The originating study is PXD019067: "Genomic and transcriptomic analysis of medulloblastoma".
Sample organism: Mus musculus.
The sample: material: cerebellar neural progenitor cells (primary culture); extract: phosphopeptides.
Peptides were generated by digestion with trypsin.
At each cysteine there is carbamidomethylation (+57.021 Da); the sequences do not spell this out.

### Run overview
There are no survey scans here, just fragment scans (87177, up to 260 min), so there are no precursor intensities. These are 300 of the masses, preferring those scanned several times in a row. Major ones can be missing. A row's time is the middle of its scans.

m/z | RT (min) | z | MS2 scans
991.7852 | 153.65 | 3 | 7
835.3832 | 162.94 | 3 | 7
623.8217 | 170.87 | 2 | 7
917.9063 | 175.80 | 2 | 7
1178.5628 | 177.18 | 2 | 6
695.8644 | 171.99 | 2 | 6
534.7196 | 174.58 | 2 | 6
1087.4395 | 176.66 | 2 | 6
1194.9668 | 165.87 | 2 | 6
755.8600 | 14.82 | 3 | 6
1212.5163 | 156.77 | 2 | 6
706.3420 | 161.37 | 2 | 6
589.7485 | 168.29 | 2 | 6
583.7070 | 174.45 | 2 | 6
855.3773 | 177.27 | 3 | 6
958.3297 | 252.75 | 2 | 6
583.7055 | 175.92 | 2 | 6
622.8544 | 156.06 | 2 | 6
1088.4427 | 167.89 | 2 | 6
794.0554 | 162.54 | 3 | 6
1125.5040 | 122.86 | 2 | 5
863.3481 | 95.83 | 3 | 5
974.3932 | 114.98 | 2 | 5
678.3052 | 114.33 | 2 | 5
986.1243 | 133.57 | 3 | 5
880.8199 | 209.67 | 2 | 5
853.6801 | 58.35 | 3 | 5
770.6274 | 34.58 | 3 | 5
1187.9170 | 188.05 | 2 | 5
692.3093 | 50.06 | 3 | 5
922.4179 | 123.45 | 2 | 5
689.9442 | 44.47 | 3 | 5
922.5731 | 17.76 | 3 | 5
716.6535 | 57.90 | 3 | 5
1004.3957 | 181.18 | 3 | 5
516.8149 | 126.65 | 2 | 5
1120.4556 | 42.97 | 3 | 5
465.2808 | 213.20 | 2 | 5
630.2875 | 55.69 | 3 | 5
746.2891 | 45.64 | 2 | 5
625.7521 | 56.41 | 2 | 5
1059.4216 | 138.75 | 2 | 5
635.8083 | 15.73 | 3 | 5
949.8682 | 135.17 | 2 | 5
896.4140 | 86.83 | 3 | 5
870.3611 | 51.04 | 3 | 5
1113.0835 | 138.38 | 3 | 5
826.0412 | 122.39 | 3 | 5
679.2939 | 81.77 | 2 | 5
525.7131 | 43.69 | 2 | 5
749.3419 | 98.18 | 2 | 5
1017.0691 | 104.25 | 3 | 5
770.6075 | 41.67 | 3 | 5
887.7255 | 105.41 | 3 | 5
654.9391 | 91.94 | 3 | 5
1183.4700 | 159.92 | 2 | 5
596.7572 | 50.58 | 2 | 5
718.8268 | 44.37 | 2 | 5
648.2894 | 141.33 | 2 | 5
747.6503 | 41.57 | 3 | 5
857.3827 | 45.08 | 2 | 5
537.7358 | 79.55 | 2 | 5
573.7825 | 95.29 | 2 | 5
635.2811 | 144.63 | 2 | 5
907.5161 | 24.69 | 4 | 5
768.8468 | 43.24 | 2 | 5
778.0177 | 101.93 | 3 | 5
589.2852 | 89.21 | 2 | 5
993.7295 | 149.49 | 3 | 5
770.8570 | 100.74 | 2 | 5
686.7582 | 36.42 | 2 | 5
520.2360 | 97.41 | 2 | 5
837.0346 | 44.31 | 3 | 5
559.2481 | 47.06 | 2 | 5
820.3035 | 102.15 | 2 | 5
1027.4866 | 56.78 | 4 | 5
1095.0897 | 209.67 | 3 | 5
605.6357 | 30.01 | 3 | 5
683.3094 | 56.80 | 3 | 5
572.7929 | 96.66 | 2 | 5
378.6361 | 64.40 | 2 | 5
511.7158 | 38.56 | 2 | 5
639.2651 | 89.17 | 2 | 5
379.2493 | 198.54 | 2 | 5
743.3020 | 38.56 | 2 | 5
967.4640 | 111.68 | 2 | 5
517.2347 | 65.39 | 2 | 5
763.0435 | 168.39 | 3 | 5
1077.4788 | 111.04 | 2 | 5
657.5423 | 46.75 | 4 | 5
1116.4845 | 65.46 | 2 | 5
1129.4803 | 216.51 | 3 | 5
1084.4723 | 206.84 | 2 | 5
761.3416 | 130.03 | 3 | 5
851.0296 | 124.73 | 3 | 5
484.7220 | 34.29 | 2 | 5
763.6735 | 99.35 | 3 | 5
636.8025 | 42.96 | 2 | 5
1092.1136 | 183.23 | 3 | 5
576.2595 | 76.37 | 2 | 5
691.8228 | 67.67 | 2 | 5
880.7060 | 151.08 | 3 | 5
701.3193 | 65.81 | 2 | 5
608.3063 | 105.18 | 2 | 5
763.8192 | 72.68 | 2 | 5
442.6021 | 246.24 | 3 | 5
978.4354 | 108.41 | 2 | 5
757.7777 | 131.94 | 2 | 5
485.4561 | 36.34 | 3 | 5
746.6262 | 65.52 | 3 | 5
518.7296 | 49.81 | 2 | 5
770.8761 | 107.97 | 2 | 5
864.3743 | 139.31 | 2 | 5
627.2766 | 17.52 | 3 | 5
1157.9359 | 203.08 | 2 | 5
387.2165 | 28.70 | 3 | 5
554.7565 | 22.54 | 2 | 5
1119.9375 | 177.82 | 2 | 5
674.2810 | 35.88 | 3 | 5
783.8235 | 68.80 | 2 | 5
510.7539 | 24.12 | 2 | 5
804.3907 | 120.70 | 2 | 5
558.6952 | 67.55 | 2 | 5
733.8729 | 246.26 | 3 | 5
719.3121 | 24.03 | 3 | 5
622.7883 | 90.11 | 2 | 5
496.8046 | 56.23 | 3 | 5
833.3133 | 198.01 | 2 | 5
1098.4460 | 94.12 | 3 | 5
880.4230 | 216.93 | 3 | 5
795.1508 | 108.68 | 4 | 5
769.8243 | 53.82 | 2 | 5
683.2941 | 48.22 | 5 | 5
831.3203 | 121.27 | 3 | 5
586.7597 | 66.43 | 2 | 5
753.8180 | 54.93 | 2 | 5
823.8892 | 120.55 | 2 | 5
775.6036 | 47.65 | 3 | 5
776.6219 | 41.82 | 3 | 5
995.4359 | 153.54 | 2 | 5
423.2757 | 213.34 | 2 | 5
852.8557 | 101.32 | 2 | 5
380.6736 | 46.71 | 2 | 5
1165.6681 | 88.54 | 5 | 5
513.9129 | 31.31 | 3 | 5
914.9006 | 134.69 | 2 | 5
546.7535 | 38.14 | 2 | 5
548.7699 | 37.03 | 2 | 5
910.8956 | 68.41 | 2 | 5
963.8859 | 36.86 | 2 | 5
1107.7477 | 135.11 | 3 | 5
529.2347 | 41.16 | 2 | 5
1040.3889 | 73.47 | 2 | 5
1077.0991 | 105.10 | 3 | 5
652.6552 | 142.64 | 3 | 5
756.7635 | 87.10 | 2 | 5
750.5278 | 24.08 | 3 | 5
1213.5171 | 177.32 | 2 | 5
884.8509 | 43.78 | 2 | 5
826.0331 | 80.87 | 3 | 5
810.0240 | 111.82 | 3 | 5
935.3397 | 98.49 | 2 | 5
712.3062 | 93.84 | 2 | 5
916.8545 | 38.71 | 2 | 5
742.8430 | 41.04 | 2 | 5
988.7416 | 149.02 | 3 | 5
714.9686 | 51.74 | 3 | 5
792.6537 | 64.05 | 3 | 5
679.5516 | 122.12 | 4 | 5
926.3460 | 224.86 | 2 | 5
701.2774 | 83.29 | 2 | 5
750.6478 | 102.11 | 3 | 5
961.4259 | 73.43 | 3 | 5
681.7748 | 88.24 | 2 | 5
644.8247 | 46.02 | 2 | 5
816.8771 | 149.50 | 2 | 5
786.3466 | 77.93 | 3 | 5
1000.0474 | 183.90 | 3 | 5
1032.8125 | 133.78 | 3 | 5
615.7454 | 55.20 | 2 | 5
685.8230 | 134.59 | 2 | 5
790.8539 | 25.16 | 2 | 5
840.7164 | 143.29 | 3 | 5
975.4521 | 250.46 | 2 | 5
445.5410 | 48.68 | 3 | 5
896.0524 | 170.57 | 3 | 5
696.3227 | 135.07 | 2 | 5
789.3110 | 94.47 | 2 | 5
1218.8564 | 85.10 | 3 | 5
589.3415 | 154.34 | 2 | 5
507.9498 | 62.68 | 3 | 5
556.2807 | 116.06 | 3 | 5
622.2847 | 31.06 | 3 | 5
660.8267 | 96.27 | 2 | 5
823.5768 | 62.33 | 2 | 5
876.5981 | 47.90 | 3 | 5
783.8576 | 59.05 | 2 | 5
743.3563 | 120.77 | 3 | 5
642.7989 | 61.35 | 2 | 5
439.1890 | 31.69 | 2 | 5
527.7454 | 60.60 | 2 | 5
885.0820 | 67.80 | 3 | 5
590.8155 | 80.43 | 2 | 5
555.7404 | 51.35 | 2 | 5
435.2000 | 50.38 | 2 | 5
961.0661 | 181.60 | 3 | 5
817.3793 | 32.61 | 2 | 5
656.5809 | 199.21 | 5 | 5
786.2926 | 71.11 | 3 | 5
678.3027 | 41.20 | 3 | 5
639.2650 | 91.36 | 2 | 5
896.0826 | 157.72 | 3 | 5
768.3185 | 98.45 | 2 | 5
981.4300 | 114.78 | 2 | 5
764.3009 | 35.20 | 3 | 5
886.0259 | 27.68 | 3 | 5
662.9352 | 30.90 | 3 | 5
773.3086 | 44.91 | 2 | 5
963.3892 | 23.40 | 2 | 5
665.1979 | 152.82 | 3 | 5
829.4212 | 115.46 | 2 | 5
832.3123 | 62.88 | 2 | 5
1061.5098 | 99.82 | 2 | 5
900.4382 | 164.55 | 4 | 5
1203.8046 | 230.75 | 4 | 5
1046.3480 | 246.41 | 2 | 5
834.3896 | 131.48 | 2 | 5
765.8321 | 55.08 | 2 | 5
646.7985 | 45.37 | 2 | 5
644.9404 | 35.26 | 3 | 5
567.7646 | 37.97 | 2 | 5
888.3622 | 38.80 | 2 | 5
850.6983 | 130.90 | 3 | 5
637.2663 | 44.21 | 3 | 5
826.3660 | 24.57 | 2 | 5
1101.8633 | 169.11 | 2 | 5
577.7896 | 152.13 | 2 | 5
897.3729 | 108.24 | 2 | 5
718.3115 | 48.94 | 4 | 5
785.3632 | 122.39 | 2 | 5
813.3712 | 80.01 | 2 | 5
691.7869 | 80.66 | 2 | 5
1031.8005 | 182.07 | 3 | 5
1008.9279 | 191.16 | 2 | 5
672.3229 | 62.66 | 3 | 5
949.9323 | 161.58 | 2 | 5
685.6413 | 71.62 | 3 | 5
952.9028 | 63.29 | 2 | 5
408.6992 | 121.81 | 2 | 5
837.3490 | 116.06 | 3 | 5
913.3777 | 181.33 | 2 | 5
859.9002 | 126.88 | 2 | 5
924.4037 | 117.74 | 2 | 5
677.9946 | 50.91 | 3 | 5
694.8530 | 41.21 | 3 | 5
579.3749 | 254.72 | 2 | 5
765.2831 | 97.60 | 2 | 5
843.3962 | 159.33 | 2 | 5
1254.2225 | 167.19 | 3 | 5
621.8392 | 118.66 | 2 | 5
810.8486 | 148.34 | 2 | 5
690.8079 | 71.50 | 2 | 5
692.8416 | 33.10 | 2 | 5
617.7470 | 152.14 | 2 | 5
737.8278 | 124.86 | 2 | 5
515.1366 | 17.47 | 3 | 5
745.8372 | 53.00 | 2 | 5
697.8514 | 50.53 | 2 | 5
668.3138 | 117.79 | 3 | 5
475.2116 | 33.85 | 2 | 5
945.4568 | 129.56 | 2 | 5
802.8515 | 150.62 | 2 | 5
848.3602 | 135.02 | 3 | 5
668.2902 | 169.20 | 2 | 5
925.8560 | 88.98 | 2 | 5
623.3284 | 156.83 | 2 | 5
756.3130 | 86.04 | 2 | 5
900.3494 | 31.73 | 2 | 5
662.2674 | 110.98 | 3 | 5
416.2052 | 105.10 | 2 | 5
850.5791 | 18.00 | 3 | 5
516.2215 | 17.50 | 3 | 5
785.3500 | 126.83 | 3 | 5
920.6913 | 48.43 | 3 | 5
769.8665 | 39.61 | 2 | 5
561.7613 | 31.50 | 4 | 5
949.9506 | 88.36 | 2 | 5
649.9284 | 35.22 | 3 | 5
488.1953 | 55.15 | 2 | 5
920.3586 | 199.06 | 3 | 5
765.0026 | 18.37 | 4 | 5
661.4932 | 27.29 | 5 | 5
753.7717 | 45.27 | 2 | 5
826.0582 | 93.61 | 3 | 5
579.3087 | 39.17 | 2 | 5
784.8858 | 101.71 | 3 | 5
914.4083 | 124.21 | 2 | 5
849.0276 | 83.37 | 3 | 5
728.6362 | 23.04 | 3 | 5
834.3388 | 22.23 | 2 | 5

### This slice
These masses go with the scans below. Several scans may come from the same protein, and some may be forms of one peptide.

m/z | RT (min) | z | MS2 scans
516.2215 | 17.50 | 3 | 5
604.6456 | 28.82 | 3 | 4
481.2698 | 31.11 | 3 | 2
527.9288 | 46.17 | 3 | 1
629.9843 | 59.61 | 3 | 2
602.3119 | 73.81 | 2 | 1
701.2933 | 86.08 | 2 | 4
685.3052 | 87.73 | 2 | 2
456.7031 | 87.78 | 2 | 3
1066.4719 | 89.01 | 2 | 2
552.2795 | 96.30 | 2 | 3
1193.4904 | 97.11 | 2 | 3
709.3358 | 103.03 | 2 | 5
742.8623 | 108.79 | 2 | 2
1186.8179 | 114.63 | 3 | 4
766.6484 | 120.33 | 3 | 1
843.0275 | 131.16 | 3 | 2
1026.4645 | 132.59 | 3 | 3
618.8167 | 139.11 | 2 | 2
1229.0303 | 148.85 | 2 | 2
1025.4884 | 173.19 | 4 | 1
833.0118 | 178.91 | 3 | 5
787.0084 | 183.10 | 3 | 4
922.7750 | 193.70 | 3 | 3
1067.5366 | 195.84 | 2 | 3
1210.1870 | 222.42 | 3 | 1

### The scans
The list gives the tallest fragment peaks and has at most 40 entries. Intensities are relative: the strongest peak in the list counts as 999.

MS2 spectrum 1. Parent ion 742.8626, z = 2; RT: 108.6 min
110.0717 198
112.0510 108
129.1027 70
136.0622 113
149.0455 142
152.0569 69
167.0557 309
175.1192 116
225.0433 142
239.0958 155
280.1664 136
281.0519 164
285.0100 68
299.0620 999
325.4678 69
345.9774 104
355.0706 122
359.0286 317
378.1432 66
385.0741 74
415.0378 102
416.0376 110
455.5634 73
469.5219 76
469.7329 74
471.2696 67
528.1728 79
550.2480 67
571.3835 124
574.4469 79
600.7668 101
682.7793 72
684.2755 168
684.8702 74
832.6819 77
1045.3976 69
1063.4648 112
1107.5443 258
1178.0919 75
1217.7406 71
Possible identities: no reliable match

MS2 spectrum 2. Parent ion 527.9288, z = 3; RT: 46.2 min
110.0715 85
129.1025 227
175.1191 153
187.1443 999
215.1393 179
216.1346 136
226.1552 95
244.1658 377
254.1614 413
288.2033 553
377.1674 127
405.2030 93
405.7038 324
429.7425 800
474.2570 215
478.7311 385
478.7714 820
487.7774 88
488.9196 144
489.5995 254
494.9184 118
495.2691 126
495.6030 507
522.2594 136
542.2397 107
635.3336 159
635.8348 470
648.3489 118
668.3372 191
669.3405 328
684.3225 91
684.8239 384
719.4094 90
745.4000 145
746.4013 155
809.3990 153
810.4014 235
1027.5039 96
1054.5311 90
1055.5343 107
Possible identities:
* TLSKS(+79.97)EHSLFQPK, probability 0.40
* TLS(+79.97)KSEHSLFQPK, probability 0.35
* TLSKSEHS(+79.97)LFQPK, probability 0.10
From: Neuron navigator 1 (Nav1, Q8CH77)
Annotated peaks for the first candidate: 110.0715: H immonium; 129.1025: y1-H2O; 187.1443: a2; 215.1393: b2; 226.1552: y2-H2O; 244.1658: y2; 495.2691: p-H3PO4+++; 522.2594: p-NH3+++; 635.3336: y11-H3PO4++; 669.3405: b12-H3PO4++; 684.3225: y11++; 719.4094: y6; 1054.5311: y9-H3PO4; 1055.5343: y9-H3PO4 isotope

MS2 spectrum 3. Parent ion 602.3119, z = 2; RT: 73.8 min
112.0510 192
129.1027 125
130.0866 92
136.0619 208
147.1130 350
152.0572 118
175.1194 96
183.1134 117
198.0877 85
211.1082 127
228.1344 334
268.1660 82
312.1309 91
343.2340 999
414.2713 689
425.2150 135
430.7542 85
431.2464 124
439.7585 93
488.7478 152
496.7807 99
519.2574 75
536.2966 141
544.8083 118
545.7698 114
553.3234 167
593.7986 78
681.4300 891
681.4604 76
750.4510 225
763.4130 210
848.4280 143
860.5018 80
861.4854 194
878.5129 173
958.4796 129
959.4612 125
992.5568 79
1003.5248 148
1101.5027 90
Possible identities:
* LNQS(+79.97)PGLAPVK, probability 0.99
From: Activity-dependent neuroprotector homeobox protein (Adnp, Q9Z103)
Annotated peaks: 129.1027: y1-H2O; 130.0866: y1-NH3; 147.1130: y1; 211.1082: b2-NH3; 228.1344: b2; 268.1660: int PGL; 343.2340: y3; 414.2713: y4; 425.2150: b4-H3PO4; 439.7585: y9-H3PO4++; 488.7478: y9++; 496.7807: y10-H3PO4++; 545.7698: y10++; 553.3234: p-H3PO4++; 593.7986: p-NH3++; 681.4300: y7; 750.4510: y8-H3PO4; 763.4130: b8-H3PO4; 848.4280: y8; 878.5129: y9-H3PO4; 958.4796: y9-H2O; 959.4612: y9-NH3; 992.5568: y10-H3PO4

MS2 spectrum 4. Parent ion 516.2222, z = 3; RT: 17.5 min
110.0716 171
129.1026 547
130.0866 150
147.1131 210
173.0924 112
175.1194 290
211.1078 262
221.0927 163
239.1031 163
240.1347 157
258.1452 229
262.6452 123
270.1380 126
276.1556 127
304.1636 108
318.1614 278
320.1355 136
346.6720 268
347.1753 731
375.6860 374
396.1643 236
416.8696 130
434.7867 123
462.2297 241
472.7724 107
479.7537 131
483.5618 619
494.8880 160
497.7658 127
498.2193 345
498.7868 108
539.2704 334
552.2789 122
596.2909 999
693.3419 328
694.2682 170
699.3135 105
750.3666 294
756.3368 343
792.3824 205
Possible identities:
* AEHTLM(+15.99)GPGGS(+79.97)THR, probability 0.70
* AEHTLM(+15.99)GPGGST(+79.97)HR, probability 0.20
From: ARF GTPase-activating protein GIT1 (Git1, Q68FF6)
Annotated peaks for the first candidate: 110.0716: H immonium; 173.0924: a2; 175.1194: y1; 270.1380: y5-H3PO4++; 320.1355: b3-H2O; 347.1753: y7-H3PO4++; 375.6860: y8-H3PO4++; 396.1643: y7++; 483.5618: p-H3PO4+++; 494.8880: p-CH4SO+++; 539.2704: y5-H3PO4; 552.2789: b5; 596.2909: y6-H3PO4; 693.3419: y7-H3PO4; 694.2682: y6; 699.3135: b6; 750.3666: y8-H3PO4; 756.3368: b7

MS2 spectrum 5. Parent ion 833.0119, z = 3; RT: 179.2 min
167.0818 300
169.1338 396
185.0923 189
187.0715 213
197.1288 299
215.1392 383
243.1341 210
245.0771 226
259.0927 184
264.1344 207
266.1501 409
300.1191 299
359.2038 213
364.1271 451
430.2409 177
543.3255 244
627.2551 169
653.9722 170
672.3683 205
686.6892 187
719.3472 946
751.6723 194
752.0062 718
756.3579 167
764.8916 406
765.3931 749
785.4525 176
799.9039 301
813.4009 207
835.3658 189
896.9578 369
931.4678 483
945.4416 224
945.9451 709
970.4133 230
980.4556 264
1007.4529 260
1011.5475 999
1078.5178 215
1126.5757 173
Possible identities:
* (+42.01)-AADEEPDS(+79.97)PSGALQTAAEEEETK, probability 0.40
* (+42.01)-AADEEPDSPS(+79.97)GALQTAAEEEETK, probability 0.10
* (+42.01)-AADEEPDSPSGALQT(+79.97)AAEEEETK, probability 0.05
From: Probable ATP-dependent RNA helicase DDX47 (Ddx47, Q9CWX9), if the peptide is right
Annotated peaks for the first candidate: 167.0818: b2-H2O; 185.0923: b2; 300.1191: b3; 835.3658: y7; 970.4133: y18++; 1007.4529: y9

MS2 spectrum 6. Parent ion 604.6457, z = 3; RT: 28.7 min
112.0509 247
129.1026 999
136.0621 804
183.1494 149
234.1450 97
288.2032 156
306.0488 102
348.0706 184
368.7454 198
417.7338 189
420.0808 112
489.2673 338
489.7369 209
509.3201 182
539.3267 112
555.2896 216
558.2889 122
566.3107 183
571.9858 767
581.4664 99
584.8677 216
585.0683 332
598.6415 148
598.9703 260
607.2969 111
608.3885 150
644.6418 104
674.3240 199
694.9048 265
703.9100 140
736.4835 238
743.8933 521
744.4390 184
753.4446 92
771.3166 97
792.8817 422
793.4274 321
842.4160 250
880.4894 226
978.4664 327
Possible identities:
* AGPGPAVAAAAAGGS(+79.97)LVPAAR, probability 0.45
From: Ubiquitin-conjugating enzyme E2Q-like protein 1 (Ube2ql1, E9QMD2), if the peptide is right
Annotated peaks: 489.7369: y10++; 571.9858: p-H3PO4+++; 598.6415: p-H2O+++; 598.9703: p-NH3+++; 842.4160: y19++; 880.4894: y10-H3PO4; 978.4664: y10

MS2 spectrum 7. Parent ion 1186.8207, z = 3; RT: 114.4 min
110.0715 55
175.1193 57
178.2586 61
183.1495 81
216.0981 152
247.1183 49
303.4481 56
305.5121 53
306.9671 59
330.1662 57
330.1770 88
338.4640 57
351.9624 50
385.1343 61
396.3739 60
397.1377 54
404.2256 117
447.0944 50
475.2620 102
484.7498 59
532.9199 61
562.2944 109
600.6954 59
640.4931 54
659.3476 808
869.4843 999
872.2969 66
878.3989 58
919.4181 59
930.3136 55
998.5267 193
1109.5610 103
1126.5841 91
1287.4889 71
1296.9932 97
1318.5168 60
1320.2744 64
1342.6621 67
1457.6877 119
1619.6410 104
Possible identities:
* SQSELDDQHDYDSVAS(+79.97)DEDTDQEPLPSAGATR, probability 0.70
* SQSELDDQHDYDS(+79.97)VASDEDTDQEPLPSAGATR, probability 0.15
* SQS(+79.97)ELDDQHDYDSVASDEDTDQEPLPSAGATR, probability 0.05
From: ARF GTPase-activating protein GIT1 (Git1, Q68FF6)
Annotated peaks for the first candidate: 110.0715: H immonium; 175.1193: y1; 216.0981: b2; 330.1662: int SEL; 330.1770: y7++; 404.2256: y4; 475.2620: y5; 562.2944: y6; 659.3476: y7; 869.4843: y9; 998.5267: y10; 1109.5610: y11-NH3; 1126.5841: y11; 1318.5168: b11; 1342.6621: y13; 1457.6877: y14; 1619.6410: b14

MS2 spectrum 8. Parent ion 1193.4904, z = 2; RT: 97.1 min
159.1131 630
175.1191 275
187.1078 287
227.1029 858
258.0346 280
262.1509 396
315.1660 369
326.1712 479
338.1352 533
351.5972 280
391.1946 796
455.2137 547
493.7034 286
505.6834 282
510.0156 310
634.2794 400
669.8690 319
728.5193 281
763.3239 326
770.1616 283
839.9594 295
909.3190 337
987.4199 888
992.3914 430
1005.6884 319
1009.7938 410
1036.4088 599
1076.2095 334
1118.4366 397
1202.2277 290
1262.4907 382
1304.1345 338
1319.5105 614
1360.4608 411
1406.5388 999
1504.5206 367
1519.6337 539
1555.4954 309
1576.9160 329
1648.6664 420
Possible identities:
* SVQPEVELSGGSGS(+79.97)GGDEGADESR, probability 0.95
From: Neuron navigator 1 (Nav1, Q8CH77)
Annotated peaks: 159.1131: a2; 175.1191: y1; 187.1078: b2; 227.1029: int PE; 262.1509: y2; 315.1660: b3; 326.1712: int PEV; 391.1946: y3; 455.2137: int PEVE; 634.2794: y6; 763.3239: y7; 987.4199: y21-H3PO4++; 992.3914: y10; 1036.4088: y21++; 1118.4366: y12-H3PO4; 1262.4907: y14-H3PO4; 1319.5105: y15-H3PO4; 1360.4608: y14; 1406.5388: y16-H3PO4; 1504.5206: y16; 1519.6337: y17-H3PO4; 1648.6664: y18-H3PO4

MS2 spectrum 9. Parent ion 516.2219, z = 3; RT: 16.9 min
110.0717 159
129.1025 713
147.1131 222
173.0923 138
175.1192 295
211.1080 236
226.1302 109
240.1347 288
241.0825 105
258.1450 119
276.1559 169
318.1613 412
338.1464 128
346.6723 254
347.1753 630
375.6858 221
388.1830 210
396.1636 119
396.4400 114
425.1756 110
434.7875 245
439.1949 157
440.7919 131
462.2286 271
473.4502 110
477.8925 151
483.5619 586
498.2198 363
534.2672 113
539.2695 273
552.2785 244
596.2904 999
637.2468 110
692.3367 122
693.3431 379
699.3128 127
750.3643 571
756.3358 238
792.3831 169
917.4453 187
Possible identities:
* AEHTLM(+15.99)GPGGS(+79.97)THR, probability 0.60
* AEHTLM(+15.99)GPGGST(+79.97)HR, probability 0.35
From: ARF GTPase-activating protein GIT1 (Git1, Q68FF6)
Annotated peaks for the first candidate: 110.0717: H immonium; 173.0923: a2; 175.1192: y1; 338.1464: b3; 347.1753: y7-H3PO4++; 375.6858: y8-H3PO4++; 396.1636: y7++; 439.1949: b4; 483.5619: p-H3PO4+++; 534.2672: b5-H2O; 539.2695: y5-H3PO4; 552.2785: b5; 596.2904: y6-H3PO4; 637.2468: y5; 692.3367: b7-CH4SO; 693.3431: y7-H3PO4; 699.3128: b6; 750.3643: y8-H3PO4; 756.3358: b7

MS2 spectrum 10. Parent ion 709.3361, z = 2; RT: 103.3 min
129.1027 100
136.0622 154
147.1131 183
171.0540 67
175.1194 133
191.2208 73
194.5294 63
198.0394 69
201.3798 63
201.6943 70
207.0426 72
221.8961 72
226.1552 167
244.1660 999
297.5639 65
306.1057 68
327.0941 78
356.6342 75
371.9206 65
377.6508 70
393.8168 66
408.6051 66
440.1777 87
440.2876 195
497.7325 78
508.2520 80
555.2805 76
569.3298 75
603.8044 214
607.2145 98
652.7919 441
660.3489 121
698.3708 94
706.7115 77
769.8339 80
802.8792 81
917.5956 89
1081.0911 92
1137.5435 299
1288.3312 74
Possible identities:
* IPS(+79.97)DNLEEPVPK, probability 0.99
From: Activity-dependent neuroprotector homeobox protein (Adnp, Q9Z103)
Annotated peaks: 129.1027: y1-H2O; 147.1131: y1; 226.1552: y2-H2O; 244.1660: y2; 440.2876: y4; 555.2805: y10-H3PO4++; 569.3298: y5; 603.8044: y11-H3PO4++; 607.2145: b5; 652.7919: y11++; 660.3489: p-H3PO4++; 698.3708: y6

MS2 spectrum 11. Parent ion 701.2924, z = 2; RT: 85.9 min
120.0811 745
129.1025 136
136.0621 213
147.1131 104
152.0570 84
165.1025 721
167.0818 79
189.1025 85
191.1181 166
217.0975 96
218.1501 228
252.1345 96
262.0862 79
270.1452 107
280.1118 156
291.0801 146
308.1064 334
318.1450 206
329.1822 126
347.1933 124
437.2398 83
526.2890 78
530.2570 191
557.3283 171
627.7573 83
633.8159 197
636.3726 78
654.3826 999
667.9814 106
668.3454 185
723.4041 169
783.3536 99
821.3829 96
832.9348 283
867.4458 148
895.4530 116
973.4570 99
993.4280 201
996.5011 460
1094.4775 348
Possible identities:
* FCTGDS(+79.97)PPLEAK, probability 0.99
From: Ankyrin repeat domain-containing protein SOWAHC (Sowahc, Q8C0J6)
Annotated peaks: 120.0811: F immonium; 129.1025: y1-H2O; 147.1131: y1; 218.1501: y2; 262.0862: int CT; 280.1118: a2; 308.1064: b2; 329.1822: y3-H2O; 347.1933: y3; 437.2398: int PPLE; 557.3283: y5; 627.7573: y11++; 636.3726: y6-H2O; 654.3826: y6; 723.4041: y7-H3PO4; 821.3829: y7; 895.4530: y9-H3PO4; 993.4280: y9; 996.5011: y10-H3PO4; 1094.4775: y10

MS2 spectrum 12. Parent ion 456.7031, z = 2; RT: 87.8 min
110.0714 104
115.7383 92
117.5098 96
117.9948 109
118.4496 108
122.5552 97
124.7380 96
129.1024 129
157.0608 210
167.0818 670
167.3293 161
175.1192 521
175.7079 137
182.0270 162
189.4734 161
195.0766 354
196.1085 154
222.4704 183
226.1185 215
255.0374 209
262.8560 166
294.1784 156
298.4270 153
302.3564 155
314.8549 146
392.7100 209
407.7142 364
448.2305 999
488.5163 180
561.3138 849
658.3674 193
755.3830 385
Possible identities:
* SS(+79.97)PLSWR, probability 0.50
* S(+79.97)SPLSWR, probability 0.20
From: Neuron navigator 1 (Nav1, Q8CH77), if the peptide is right
Annotated peaks for the first candidate: 157.0608: b2-H3PO4; 175.1192: y1; 255.0374: b2; 407.7142: p-H3PO4++; 448.2305: y3; 561.3138: y4; 658.3674: y5

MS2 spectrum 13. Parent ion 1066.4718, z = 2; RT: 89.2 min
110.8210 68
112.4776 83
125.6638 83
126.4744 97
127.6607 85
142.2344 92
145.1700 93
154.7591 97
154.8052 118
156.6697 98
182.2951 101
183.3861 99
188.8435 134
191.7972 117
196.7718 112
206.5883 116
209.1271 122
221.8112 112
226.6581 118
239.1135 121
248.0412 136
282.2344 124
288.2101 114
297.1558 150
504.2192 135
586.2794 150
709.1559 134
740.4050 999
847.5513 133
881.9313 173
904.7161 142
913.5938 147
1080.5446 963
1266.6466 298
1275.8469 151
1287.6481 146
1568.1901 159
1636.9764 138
Possible identities:
* DEASS(+79.97)PAQSVPQDPAQTAPR, probability 0.45
* DEAS(+79.97)SPAQSVPQDPAQTAPR, probability 0.15
From: Amyloid-beta A4 precursor protein-binding family A member 3 (Apba3, O88888), if the peptide is right
Annotated peaks for the first candidate: 297.1558: int PAQ; 740.4050: y7; 1080.5446: y10; 1266.6466: y12

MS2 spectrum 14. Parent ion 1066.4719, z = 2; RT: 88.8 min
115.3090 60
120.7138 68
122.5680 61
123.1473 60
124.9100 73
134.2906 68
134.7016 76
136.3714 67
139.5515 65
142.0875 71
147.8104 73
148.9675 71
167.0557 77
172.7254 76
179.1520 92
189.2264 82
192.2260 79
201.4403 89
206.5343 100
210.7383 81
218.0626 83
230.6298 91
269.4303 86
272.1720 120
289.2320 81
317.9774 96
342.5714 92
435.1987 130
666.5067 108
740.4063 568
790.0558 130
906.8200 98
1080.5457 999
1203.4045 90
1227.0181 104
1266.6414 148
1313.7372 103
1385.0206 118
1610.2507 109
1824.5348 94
Possible identities:
* DEASS(+79.97)PAQSVPQDPAQTAPR, probability 0.50
* DEAS(+79.97)SPAQSVPQDPAQTAPR, probability 0.10
From: Amyloid-beta A4 precursor protein-binding family A member 3 (Apba3, O88888), if the peptide is right
Annotated peaks for the first candidate: 272.1720: y2; 740.4063: y7; 1080.5457: y10; 1266.6414: y12

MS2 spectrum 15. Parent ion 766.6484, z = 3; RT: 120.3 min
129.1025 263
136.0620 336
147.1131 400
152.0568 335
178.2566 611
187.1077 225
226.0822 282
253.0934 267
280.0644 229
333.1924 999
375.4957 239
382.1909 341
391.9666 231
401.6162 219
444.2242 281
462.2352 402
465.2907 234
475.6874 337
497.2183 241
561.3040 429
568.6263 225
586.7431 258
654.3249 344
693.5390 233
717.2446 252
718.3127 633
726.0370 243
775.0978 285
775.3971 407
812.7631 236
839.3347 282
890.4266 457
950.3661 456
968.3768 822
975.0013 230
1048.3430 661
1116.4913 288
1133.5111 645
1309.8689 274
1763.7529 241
Possible identities:
* LMHDAS(+79.97)DSEVDQDDVVEWK, probability 0.85
* LMHDASDS(+79.97)EVDQDDVVEWK, probability 0.10
From: Activity-dependent neuroprotector homeobox protein (Adnp, Q9Z103)
Annotated peaks for the first candidate: 129.1025: y1-H2O; 147.1131: y1; 253.0934: int HD; 333.1924: y2; 382.1909: b3; 444.2242: y3-H2O; 462.2352: y3; 497.2183: b4; 561.3040: y4; 717.2446: b6-H2O; 775.3971: y6; 839.3347: b8-H3PO4; 890.4266: y7; 950.3661: y16-NH3++; 968.3768: b9-H3PO4; 1048.3430: b9-H2O; 1116.4913: y9-NH3; 1133.5111: y9

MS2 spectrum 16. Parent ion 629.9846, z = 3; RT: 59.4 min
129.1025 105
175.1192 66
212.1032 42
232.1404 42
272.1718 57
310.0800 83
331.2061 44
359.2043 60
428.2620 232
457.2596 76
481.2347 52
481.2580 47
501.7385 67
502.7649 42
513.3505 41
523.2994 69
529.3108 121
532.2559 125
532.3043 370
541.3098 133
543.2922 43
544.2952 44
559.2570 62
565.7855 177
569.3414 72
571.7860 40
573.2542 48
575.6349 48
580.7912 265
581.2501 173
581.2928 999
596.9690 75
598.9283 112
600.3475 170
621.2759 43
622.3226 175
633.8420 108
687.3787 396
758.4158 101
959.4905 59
Possible identities:
* AAS(+79.97)PSKPPISNASATPVGR, probability 0.95
From: Anillin (Anln, Q8K298)
Annotated peaks: 175.1192: y1; 212.1032: b3-H3PO4; 232.1404: y2; 310.0800: b3; 331.2061: y3; 428.2620: y4; 529.3108: y5; 600.3475: y6; 633.8420: y13++; 687.3787: y7; 758.4158: y8; 959.4905: y10

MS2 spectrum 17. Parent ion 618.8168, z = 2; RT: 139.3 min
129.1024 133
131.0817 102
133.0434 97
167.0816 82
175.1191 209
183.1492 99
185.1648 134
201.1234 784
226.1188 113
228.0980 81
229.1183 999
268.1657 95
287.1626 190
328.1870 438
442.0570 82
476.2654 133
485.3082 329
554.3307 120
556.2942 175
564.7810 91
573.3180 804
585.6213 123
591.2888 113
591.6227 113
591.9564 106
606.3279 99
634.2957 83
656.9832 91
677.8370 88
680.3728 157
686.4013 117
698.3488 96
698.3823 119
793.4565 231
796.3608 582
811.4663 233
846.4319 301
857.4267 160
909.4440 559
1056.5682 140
Possible identities:
* DLVLGSS(+79.97)PQLK, probability 0.98
From: Ankyrin repeat domain-containing protein SOWAHC (Sowahc, Q8C0J6)
Annotated peaks: 129.1024: y1-H2O; 201.1234: a2; 226.1188: int PQ; 229.1183: b2; 328.1870: b3; 485.3082: y4; 554.3307: y5-H3PO4; 634.2957: y5-H2O; 698.3823: y7-H3PO4; 796.3608: y7; 811.4663: y8-H3PO4; 909.4440: y8

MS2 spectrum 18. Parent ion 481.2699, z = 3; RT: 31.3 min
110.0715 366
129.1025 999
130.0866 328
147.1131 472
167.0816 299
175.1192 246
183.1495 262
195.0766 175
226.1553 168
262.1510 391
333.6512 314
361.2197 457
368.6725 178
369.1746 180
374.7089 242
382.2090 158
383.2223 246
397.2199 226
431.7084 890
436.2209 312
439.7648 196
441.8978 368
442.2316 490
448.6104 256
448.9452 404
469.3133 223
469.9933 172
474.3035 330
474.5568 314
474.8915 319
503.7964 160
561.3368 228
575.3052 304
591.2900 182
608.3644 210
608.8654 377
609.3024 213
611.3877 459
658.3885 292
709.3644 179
Possible identities:
* KPISLGHPGS(+79.97)LKK, probability 0.90
From: Neuron navigator 1 (Nav1, Q8CH77)
Annotated peaks: 110.0715: H immonium; 129.1025: y1-H2O; 130.0866: y1-NH3; 147.1131: y1; 226.1553: b2; 448.6104: p-H3PO4+++; 448.9452: p-H3PO4+++ isotope; 575.3052: b11-H2O++; 608.3644: y12-H3PO4++; 611.3877: y6-H3PO4; 709.3644: y6

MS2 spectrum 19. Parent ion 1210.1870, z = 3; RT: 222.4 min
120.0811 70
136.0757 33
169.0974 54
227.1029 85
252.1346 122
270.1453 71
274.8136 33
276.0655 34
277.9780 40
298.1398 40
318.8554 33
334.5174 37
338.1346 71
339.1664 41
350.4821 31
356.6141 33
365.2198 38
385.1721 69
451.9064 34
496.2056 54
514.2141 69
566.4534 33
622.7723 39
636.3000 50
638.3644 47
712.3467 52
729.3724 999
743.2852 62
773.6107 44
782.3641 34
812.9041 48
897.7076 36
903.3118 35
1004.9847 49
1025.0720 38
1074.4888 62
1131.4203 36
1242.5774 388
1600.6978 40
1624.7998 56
Possible identities:
* DSDS(+79.97)GDALCDLYVEPEASPATLPATEDPPCLSR, probability 0.45
* DS(+79.97)DSGDALCDLYVEPEASPATLPATEDPPCLSR, probability 0.40
From: APC membrane recruitment protein 2 (Amer2, Q8CCJ4)
Annotated peaks for the first candidate: 136.0757: Y immonium; 169.0974: int PA; 227.1029: int EP; 252.1346: int PAT-H2O; 270.1453: int PAT; 276.0655: int CD; 298.1398: int PEA; 385.1721: int PEAS; 514.2141: int PATED; 712.3467: y6-NH3; 729.3724: y6; 743.2852: b8-H3PO4; 812.9041: y15++; 903.3118: b9-H3PO4; 1004.9847: y19++; 1074.4888: y9; 1131.4203: b11-H3PO4; 1242.5774: y11; 1624.7998: y15

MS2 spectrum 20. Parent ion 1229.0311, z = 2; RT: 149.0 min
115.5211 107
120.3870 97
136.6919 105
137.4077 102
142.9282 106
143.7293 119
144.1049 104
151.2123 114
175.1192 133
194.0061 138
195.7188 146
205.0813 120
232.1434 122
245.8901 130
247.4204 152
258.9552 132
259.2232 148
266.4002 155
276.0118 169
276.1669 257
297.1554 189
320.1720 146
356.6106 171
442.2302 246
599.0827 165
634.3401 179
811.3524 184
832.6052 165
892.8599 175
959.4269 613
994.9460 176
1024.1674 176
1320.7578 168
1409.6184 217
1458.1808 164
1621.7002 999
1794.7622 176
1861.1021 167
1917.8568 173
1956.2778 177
Possible identities:
* S(+79.97)STLAPAQPDGTESEWTDVETR, probability 0.55
* SS(+79.97)TLAPAQPDGTESEWTDVETR, probability 0.20
* SST(+79.97)LAPAQPDGTESEWTDVETR, probability 0.15
From: Kinesin-like protein KIF23 (Kif23, E9Q5G3)
Annotated peaks for the first candidate: 175.1192: y1; 276.1669: y2; 297.1554: int PAQ; 442.2302: b5-H3PO4; 811.3524: y14++; 959.4269: y17++; 994.9460: y18++; 1409.6184: y12; 1621.7002: y14; 1917.8568: y17

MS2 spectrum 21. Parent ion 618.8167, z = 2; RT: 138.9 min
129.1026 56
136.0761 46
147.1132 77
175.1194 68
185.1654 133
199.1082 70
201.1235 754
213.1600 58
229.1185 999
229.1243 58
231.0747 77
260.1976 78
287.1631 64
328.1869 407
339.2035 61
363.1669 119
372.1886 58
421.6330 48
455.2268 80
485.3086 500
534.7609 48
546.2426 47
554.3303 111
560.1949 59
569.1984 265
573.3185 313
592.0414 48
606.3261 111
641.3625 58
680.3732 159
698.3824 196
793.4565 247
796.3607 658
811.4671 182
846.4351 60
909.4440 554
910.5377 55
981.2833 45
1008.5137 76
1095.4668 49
Same precursor as scan 17 and at about the same time. Recurring here: that scan's b2, b3, y4, y7 and y8.
Possible identities:
* DLVLGSS(+79.97)PQLK, probability 0.95
From: Ankyrin repeat domain-containing protein SOWAHC (Sowahc, Q8C0J6)
Annotated peaks: 129.1026: y1-H2O; 147.1132: y1; 185.1654: int LV-CO; 201.1235: a2; 213.1600: int LV; 229.1185: b2; 260.1976: y2; 328.1869: b3; 339.2035: int PQL; 455.2268: y8++; 485.3086: y4; 554.3303: y5-H3PO4; 641.3625: y6-H3PO4; 698.3824: y7-H3PO4; 796.3607: y7; 811.4671: y8-H3PO4; 909.4440: y8; 910.5377: y9-H3PO4; 1008.5137: y9

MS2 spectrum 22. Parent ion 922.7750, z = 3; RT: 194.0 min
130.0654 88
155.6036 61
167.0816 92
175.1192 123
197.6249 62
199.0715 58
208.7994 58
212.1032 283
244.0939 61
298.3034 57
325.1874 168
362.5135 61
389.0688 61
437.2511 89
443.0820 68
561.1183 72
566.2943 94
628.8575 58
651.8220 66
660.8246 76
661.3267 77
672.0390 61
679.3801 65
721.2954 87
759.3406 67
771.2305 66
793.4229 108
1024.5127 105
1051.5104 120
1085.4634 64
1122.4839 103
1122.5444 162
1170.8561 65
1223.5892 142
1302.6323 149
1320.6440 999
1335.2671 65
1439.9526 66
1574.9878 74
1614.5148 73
Possible identities:
* YPS(+79.97)PPVGSVSAPNLPTAEENLEYVR, probability 0.80
From: Crk-like protein (Crkl, P47941), if the peptide is right
Annotated peaks: 175.1192: y1; 212.1032: int PN; 244.0939: int EN; 325.1874: int PNL; 437.2511: y3; 566.2943: y4; 651.8220: y11-H2O++; 660.8246: y11++; 661.3267: y11++ isotope; 679.3801: y5; 721.2954: b6; 793.4229: y6; 1024.5127: b11-H3PO4; 1051.5104: y8; 1122.4839: b11; 1122.5444: y9; 1223.5892: y10; 1302.6323: y11-H2O; 1320.6440: y11

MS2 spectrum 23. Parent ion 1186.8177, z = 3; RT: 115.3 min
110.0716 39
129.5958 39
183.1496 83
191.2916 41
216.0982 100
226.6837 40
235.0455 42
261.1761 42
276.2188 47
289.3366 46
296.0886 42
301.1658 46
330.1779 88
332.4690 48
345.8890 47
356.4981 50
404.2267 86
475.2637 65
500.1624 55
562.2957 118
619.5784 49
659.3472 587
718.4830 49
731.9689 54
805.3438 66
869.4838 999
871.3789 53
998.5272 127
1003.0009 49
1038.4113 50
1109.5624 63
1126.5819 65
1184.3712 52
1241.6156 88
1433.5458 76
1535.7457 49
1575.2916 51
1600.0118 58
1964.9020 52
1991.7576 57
Possible identities:
* SQSELDDQHDYDSVAS(+79.97)DEDTDQEPLPSAGATR, probability 0.40
* SQSELDDQHDYDS(+79.97)VASDEDTDQEPLPSAGATR, probability 0.30
* SQS(+79.97)ELDDQHDYDSVASDEDTDQEPLPSAGATR, probability 0.10
* SQSELDDQHDYDSVASDEDT(+79.97)DQEPLPSAGATR, probability 0.05
From: ARF GTPase-activating protein GIT1 (Git1, Q68FF6)
Annotated peaks for the first candidate: 110.0716: H immonium; 216.0982: b2; 330.1779: y7++; 404.2267: y4; 475.2637: y5; 562.2957: y6; 659.3472: y7; 869.4838: y9; 998.5272: y10; 1109.5624: y11-NH3; 1126.5819: y11; 1241.6156: y12; 1433.5458: b12

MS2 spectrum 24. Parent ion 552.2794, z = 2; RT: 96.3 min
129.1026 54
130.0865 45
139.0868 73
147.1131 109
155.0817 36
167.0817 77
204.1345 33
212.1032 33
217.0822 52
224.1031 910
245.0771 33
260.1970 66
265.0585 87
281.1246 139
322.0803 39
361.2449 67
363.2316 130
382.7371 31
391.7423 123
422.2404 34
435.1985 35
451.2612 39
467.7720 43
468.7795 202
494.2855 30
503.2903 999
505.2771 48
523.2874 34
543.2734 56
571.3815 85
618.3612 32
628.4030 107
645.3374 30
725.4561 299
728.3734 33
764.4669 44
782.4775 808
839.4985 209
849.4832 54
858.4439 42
Possible identities:
* S(+79.97)PGGPGPLTLK, probability 0.99
From: Zyxin (Zyx, Q62523)
Annotated peaks: 129.1026: y1-H2O; 130.0865: y1-NH3; 147.1131: y1; 155.0817: int PG; 167.0817: b2-H3PO4; 212.1032: int PGG; 224.1031: b3-H3PO4; 260.1970: y2; 265.0585: b2; 281.1246: b4-H3PO4; 322.0803: b3; 361.2449: y3; 363.2316: y7++; 382.7371: y8-H2O++; 391.7423: y8++; 435.1985: b6-H3PO4; 468.7795: y10++; 503.2903: p-H3PO4++; 543.2734: p-H2O++; 571.3815: y5; 628.4030: y6; 645.3374: b8-H3PO4; 725.4561: y7; 764.4669: y8-H2O; 782.4775: y8; 839.4985: y9

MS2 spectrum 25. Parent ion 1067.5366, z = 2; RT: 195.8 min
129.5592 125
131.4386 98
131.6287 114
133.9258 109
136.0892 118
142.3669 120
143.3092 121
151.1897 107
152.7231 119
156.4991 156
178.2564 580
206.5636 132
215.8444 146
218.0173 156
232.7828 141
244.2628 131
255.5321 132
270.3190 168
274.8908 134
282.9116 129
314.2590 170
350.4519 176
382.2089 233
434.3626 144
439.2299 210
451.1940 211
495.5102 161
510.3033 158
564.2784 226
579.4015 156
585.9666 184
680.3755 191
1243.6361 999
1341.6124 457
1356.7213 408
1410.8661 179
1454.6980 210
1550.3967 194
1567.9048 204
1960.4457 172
Possible identities:
* AAGPGNLVLPGSLTAS(+79.97)LECVK, probability 0.45
* AAGPGNLVLPGSLT(+79.97)ASLECVK, probability 0.10
From: APC membrane recruitment protein 2 (Amer2, Q8CCJ4), if the peptide is right
Annotated peaks for the first candidate: 382.2089: int PGNL; 451.1940: b6-NH3; 564.2784: b7-NH3; 680.3755: b8; 1243.6361: y12-H3PO4; 1341.6124: y12; 1356.7213: y13-H3PO4; 1454.6980: y13

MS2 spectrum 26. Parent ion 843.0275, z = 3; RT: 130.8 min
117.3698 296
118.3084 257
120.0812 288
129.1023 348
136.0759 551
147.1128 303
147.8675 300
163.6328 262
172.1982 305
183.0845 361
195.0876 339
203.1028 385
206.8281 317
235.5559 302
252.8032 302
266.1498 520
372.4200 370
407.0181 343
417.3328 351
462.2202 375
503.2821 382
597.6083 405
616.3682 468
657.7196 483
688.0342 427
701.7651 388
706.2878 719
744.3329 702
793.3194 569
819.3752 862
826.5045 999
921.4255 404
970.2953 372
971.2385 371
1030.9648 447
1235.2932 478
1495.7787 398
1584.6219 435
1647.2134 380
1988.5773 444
Possible identities:
* HGSGADSDY(+79.97)ENTQSGDPLLGLEGK, probability 0.75
* HGSGADS(+79.97)DYENTQSGDPLLGLEGK, probability 0.05
* HGS(+79.97)GADSDYENTQSGDPLLGLEGK, probability 0.05
From: ARF GTPase-activating protein GIT1 (Git1, Q68FF6)
Annotated peaks for the first candidate: 129.1023: y1-H2O; 136.0759: Y immonium; 147.1128: y1; 195.0876: b2; 503.2821: y5; 616.3682: y6; 657.7196: b12++; 826.5045: y8; 970.2953: b9

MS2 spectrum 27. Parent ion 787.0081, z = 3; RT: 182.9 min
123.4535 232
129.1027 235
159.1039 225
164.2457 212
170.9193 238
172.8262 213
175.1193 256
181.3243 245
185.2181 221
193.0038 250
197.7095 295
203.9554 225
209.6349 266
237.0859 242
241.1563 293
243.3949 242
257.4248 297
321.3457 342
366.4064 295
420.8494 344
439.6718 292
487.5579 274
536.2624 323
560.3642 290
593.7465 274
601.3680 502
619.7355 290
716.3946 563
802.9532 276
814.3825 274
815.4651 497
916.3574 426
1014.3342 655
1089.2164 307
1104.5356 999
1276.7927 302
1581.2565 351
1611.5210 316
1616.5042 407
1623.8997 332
Possible identities:
* S(+79.97)NDRNSMEIQCEVDALLER, probability 0.60
* SNDRNS(+79.97)MEIQCEVDALLER, probability 0.30
From: Kinesin-like protein KIF23 (Kif23, E9Q5G3)
Annotated peaks for the first candidate: 175.1193: y1; 601.3680: y5; 619.7355: b10-NH3++; 716.3946: y6; 815.4651: y7; 916.3574: b8-H3PO4; 1014.3342: b8; 1104.5356: y9

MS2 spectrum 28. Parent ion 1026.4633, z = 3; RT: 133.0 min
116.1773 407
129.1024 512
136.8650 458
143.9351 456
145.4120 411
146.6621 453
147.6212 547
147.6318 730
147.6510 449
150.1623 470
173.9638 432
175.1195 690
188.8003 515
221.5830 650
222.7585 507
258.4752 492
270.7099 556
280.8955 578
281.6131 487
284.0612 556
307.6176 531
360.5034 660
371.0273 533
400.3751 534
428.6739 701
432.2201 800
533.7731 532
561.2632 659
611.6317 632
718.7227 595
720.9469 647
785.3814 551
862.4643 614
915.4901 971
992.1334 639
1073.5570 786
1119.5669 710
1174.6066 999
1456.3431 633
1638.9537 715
Possible identities:
* KYEQTVQELSSACS(+79.97)PDTSALQLEQER, probability 0.55
* KYEQTVQELSS(+79.97)ACSPDTSALQLEQER, probability 0.15
* KYEQTVQELS(+79.97)SACSPDTSALQLEQER, probability 0.15
From: Thyroid hormone receptor interactor 11 (Trip11, B2RY51)
Annotated peaks for the first candidate: 175.1195: y1; 432.2201: y3; 561.2632: y4; 785.3814: y6-NH3; 915.4901: y7; 1073.5570: y9; 1119.5669: b9; 1174.6066: y10

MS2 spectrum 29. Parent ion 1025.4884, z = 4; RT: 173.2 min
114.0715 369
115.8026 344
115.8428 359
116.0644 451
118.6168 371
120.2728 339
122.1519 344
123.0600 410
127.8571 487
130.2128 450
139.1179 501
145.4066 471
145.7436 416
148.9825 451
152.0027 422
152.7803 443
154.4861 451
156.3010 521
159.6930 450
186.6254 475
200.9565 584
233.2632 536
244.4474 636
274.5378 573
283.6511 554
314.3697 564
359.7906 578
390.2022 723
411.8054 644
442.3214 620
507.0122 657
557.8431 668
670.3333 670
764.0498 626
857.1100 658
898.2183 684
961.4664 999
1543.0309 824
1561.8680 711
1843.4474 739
Possible identities: unidentified

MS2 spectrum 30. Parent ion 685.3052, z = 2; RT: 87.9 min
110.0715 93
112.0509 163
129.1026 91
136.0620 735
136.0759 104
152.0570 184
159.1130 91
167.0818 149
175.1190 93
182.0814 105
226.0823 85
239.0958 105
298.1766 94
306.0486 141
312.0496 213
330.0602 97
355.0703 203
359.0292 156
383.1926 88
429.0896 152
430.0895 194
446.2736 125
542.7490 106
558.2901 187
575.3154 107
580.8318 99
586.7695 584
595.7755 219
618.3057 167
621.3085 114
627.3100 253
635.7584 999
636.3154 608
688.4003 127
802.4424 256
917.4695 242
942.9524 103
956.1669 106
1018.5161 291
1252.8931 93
Possible identities:
* SS(+79.97)PTDNLELSAR, probability 0.75
* S(+79.97)SPTDNLELSAR, probability 0.25
From: ARF GTPase-activating protein GIT1 (Git1, Q68FF6)
Annotated peaks for the first candidate: 175.1190: y1; 446.2736: y4; 558.2901: y10++; 575.3154: y5; 636.3154: p-H3PO4++; 688.4003: y6; 802.4424: y7; 917.4695: y8; 1018.5161: y9

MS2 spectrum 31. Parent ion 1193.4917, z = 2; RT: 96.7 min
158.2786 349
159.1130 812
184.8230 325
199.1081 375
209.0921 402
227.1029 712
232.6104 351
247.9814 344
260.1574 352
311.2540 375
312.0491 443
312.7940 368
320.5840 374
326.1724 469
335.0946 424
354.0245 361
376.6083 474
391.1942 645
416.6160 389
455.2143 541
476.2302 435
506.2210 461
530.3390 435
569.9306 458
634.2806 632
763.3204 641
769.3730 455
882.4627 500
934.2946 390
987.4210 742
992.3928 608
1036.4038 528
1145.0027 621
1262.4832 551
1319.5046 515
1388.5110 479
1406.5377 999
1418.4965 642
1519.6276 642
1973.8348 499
Same precursor as scan 8 and at about the same time. Recurring here: scan 8's y3, y6, y7, y10 and y21++.
Possible identities:
* SVQPEVELSGGSGS(+79.97)GGDEGADESR, probability 0.50
* SVQPEVELSGGS(+79.97)GSGGDEGADESR, probability 0.40
From: Neuron navigator 1 (Nav1, Q8CH77)
Annotated peaks for the first candidate: 159.1130: a2; 199.1081: int PE-CO; 209.0921: int PE-H2O; 227.1029: int PE; 326.1724: int PEV; 391.1942: y3; 455.2143: int PEVE; 506.2210: y4; 634.2806: y6; 763.3204: y7; 769.3730: b7; 882.4627: b8; 987.4210: y21-H3PO4++; 992.3928: y10; 1036.4038: y21++; 1262.4832: y14-H3PO4; 1319.5046: y15-H3PO4; 1406.5377: y16-H3PO4; 1519.6276: y17-H3PO4; 1973.8348: y21-H3PO4

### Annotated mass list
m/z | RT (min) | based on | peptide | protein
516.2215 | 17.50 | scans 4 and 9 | AEHTLM(+15.99)GPGGS(+79.97)THR (site uncertain) | Git1
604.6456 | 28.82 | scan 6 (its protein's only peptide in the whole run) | AGPGPAVAAAAAGGS(+79.97)LVPAAR (only a guess) | Ube2ql1, if the peptide is right (rests on one peptide)
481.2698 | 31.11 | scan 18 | KPISLGHPGS(+79.97)LKK | Nav1
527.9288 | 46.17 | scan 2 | TLSKS(+79.97)EHSLFQPK (site uncertain) | Nav1
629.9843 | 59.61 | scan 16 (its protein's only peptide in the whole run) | AAS(+79.97)PSKPPISNASATPVGR | Anln (rests on one peptide)
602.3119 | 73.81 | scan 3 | LNQS(+79.97)PGLAPVK | Adnp
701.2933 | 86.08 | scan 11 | FCTGDS(+79.97)PPLEAK | Sowahc
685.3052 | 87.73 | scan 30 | SS(+79.97)PTDNLELSAR (site uncertain) | Git1
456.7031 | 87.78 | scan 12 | SS(+79.97)PLSWR (uncertain) | Nav1, if the peptide is right
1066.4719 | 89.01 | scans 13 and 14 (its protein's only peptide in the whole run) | DEASS(+79.97)PAQSVPQDPAQTAPR (only a guess) | Apba3, if the peptide is right (rests on one peptide)
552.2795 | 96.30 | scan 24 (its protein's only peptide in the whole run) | S(+79.97)PGGPGPLTLK | Zyx (rests on one peptide)
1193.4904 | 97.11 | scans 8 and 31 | SVQPEVELSGGSGS(+79.97)GGDEGADESR | Nav1
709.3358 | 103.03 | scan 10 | IPS(+79.97)DNLEEPVPK | Adnp
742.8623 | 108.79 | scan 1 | not assigned | -
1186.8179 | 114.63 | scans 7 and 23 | SQSELDDQHDYDSVAS(+79.97)DEDTDQEPLPSAGATR (site uncertain) | Git1
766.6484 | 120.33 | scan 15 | LMHDAS(+79.97)DSEVDQDDVVEWK (site uncertain) | Adnp
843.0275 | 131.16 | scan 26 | HGSGADSDY(+79.97)ENTQSGDPLLGLEGK (site uncertain) | Git1
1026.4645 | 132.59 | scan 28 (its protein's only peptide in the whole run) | KYEQTVQELSSACS(+79.97)PDTSALQLEQER (site uncertain) | Trip11 (rests on one peptide)
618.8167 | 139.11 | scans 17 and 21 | DLVLGSS(+79.97)PQLK | Sowahc
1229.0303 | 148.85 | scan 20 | S(+79.97)STLAPAQPDGTESEWTDVETR (site uncertain) | Kif23
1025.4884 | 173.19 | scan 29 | not assigned | -
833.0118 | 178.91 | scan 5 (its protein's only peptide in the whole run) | (+42.01)-AADEEPDS(+79.97)PSGALQTAAEEEETK (only a guess) | Ddx47, if the peptide is right (rests on one peptide)
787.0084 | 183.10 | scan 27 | S(+79.97)NDRNSMEIQCEVDALLER (site uncertain) | Kif23
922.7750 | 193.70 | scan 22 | YPS(+79.97)PPVGSVSAPNLPTAEENLEYVR (uncertain) | Crkl, if the peptide is right
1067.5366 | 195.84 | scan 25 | AAGPGNLVLPGSLTAS(+79.97)LECVK (only a guess) | Amer2, if the peptide is right
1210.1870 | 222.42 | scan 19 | DSDS(+79.97)GDALCDLYVEPEASPATLPATEDPPCLSR (site uncertain) | Amer2

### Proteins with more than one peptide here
- Scans 2, 8, 18 and 31: 3 peptides of Neuron navigator 1 (Nav1, Q8CH77). These scans cover residues 8-31, 141-153 and 522-534 of its 1875 residues. Scan 12 may belong here too.
- Scans 3, 10 and 15: 3 peptides of Activity-dependent neuroprotector homeobox protein (Adnp, Q9Z103). These scans cover residues 705-715, 902-913 and 954-972 of its 1108 residues.
- Scans 4, 7, 9, 23, 26 and 30: 4 peptides of ARF GTPase-activating protein GIT1 (Git1, Q68FF6). These scans cover residues 370-413, 497-510 and 599-622 of its 770 residues.
- Scans 11, 17 and 21: 2 peptides of Ankyrin repeat domain-containing protein SOWAHC (Sowahc, Q8C0J6). These scans cover residues 77-88 and 199-209 of its 512 residues.
- Scans 20 and 27: 2 peptides of Kinesin-like protein KIF23 (Kif23, E9Q5G3). These scans cover residues 155-173 and 904-925 of its 953 residues.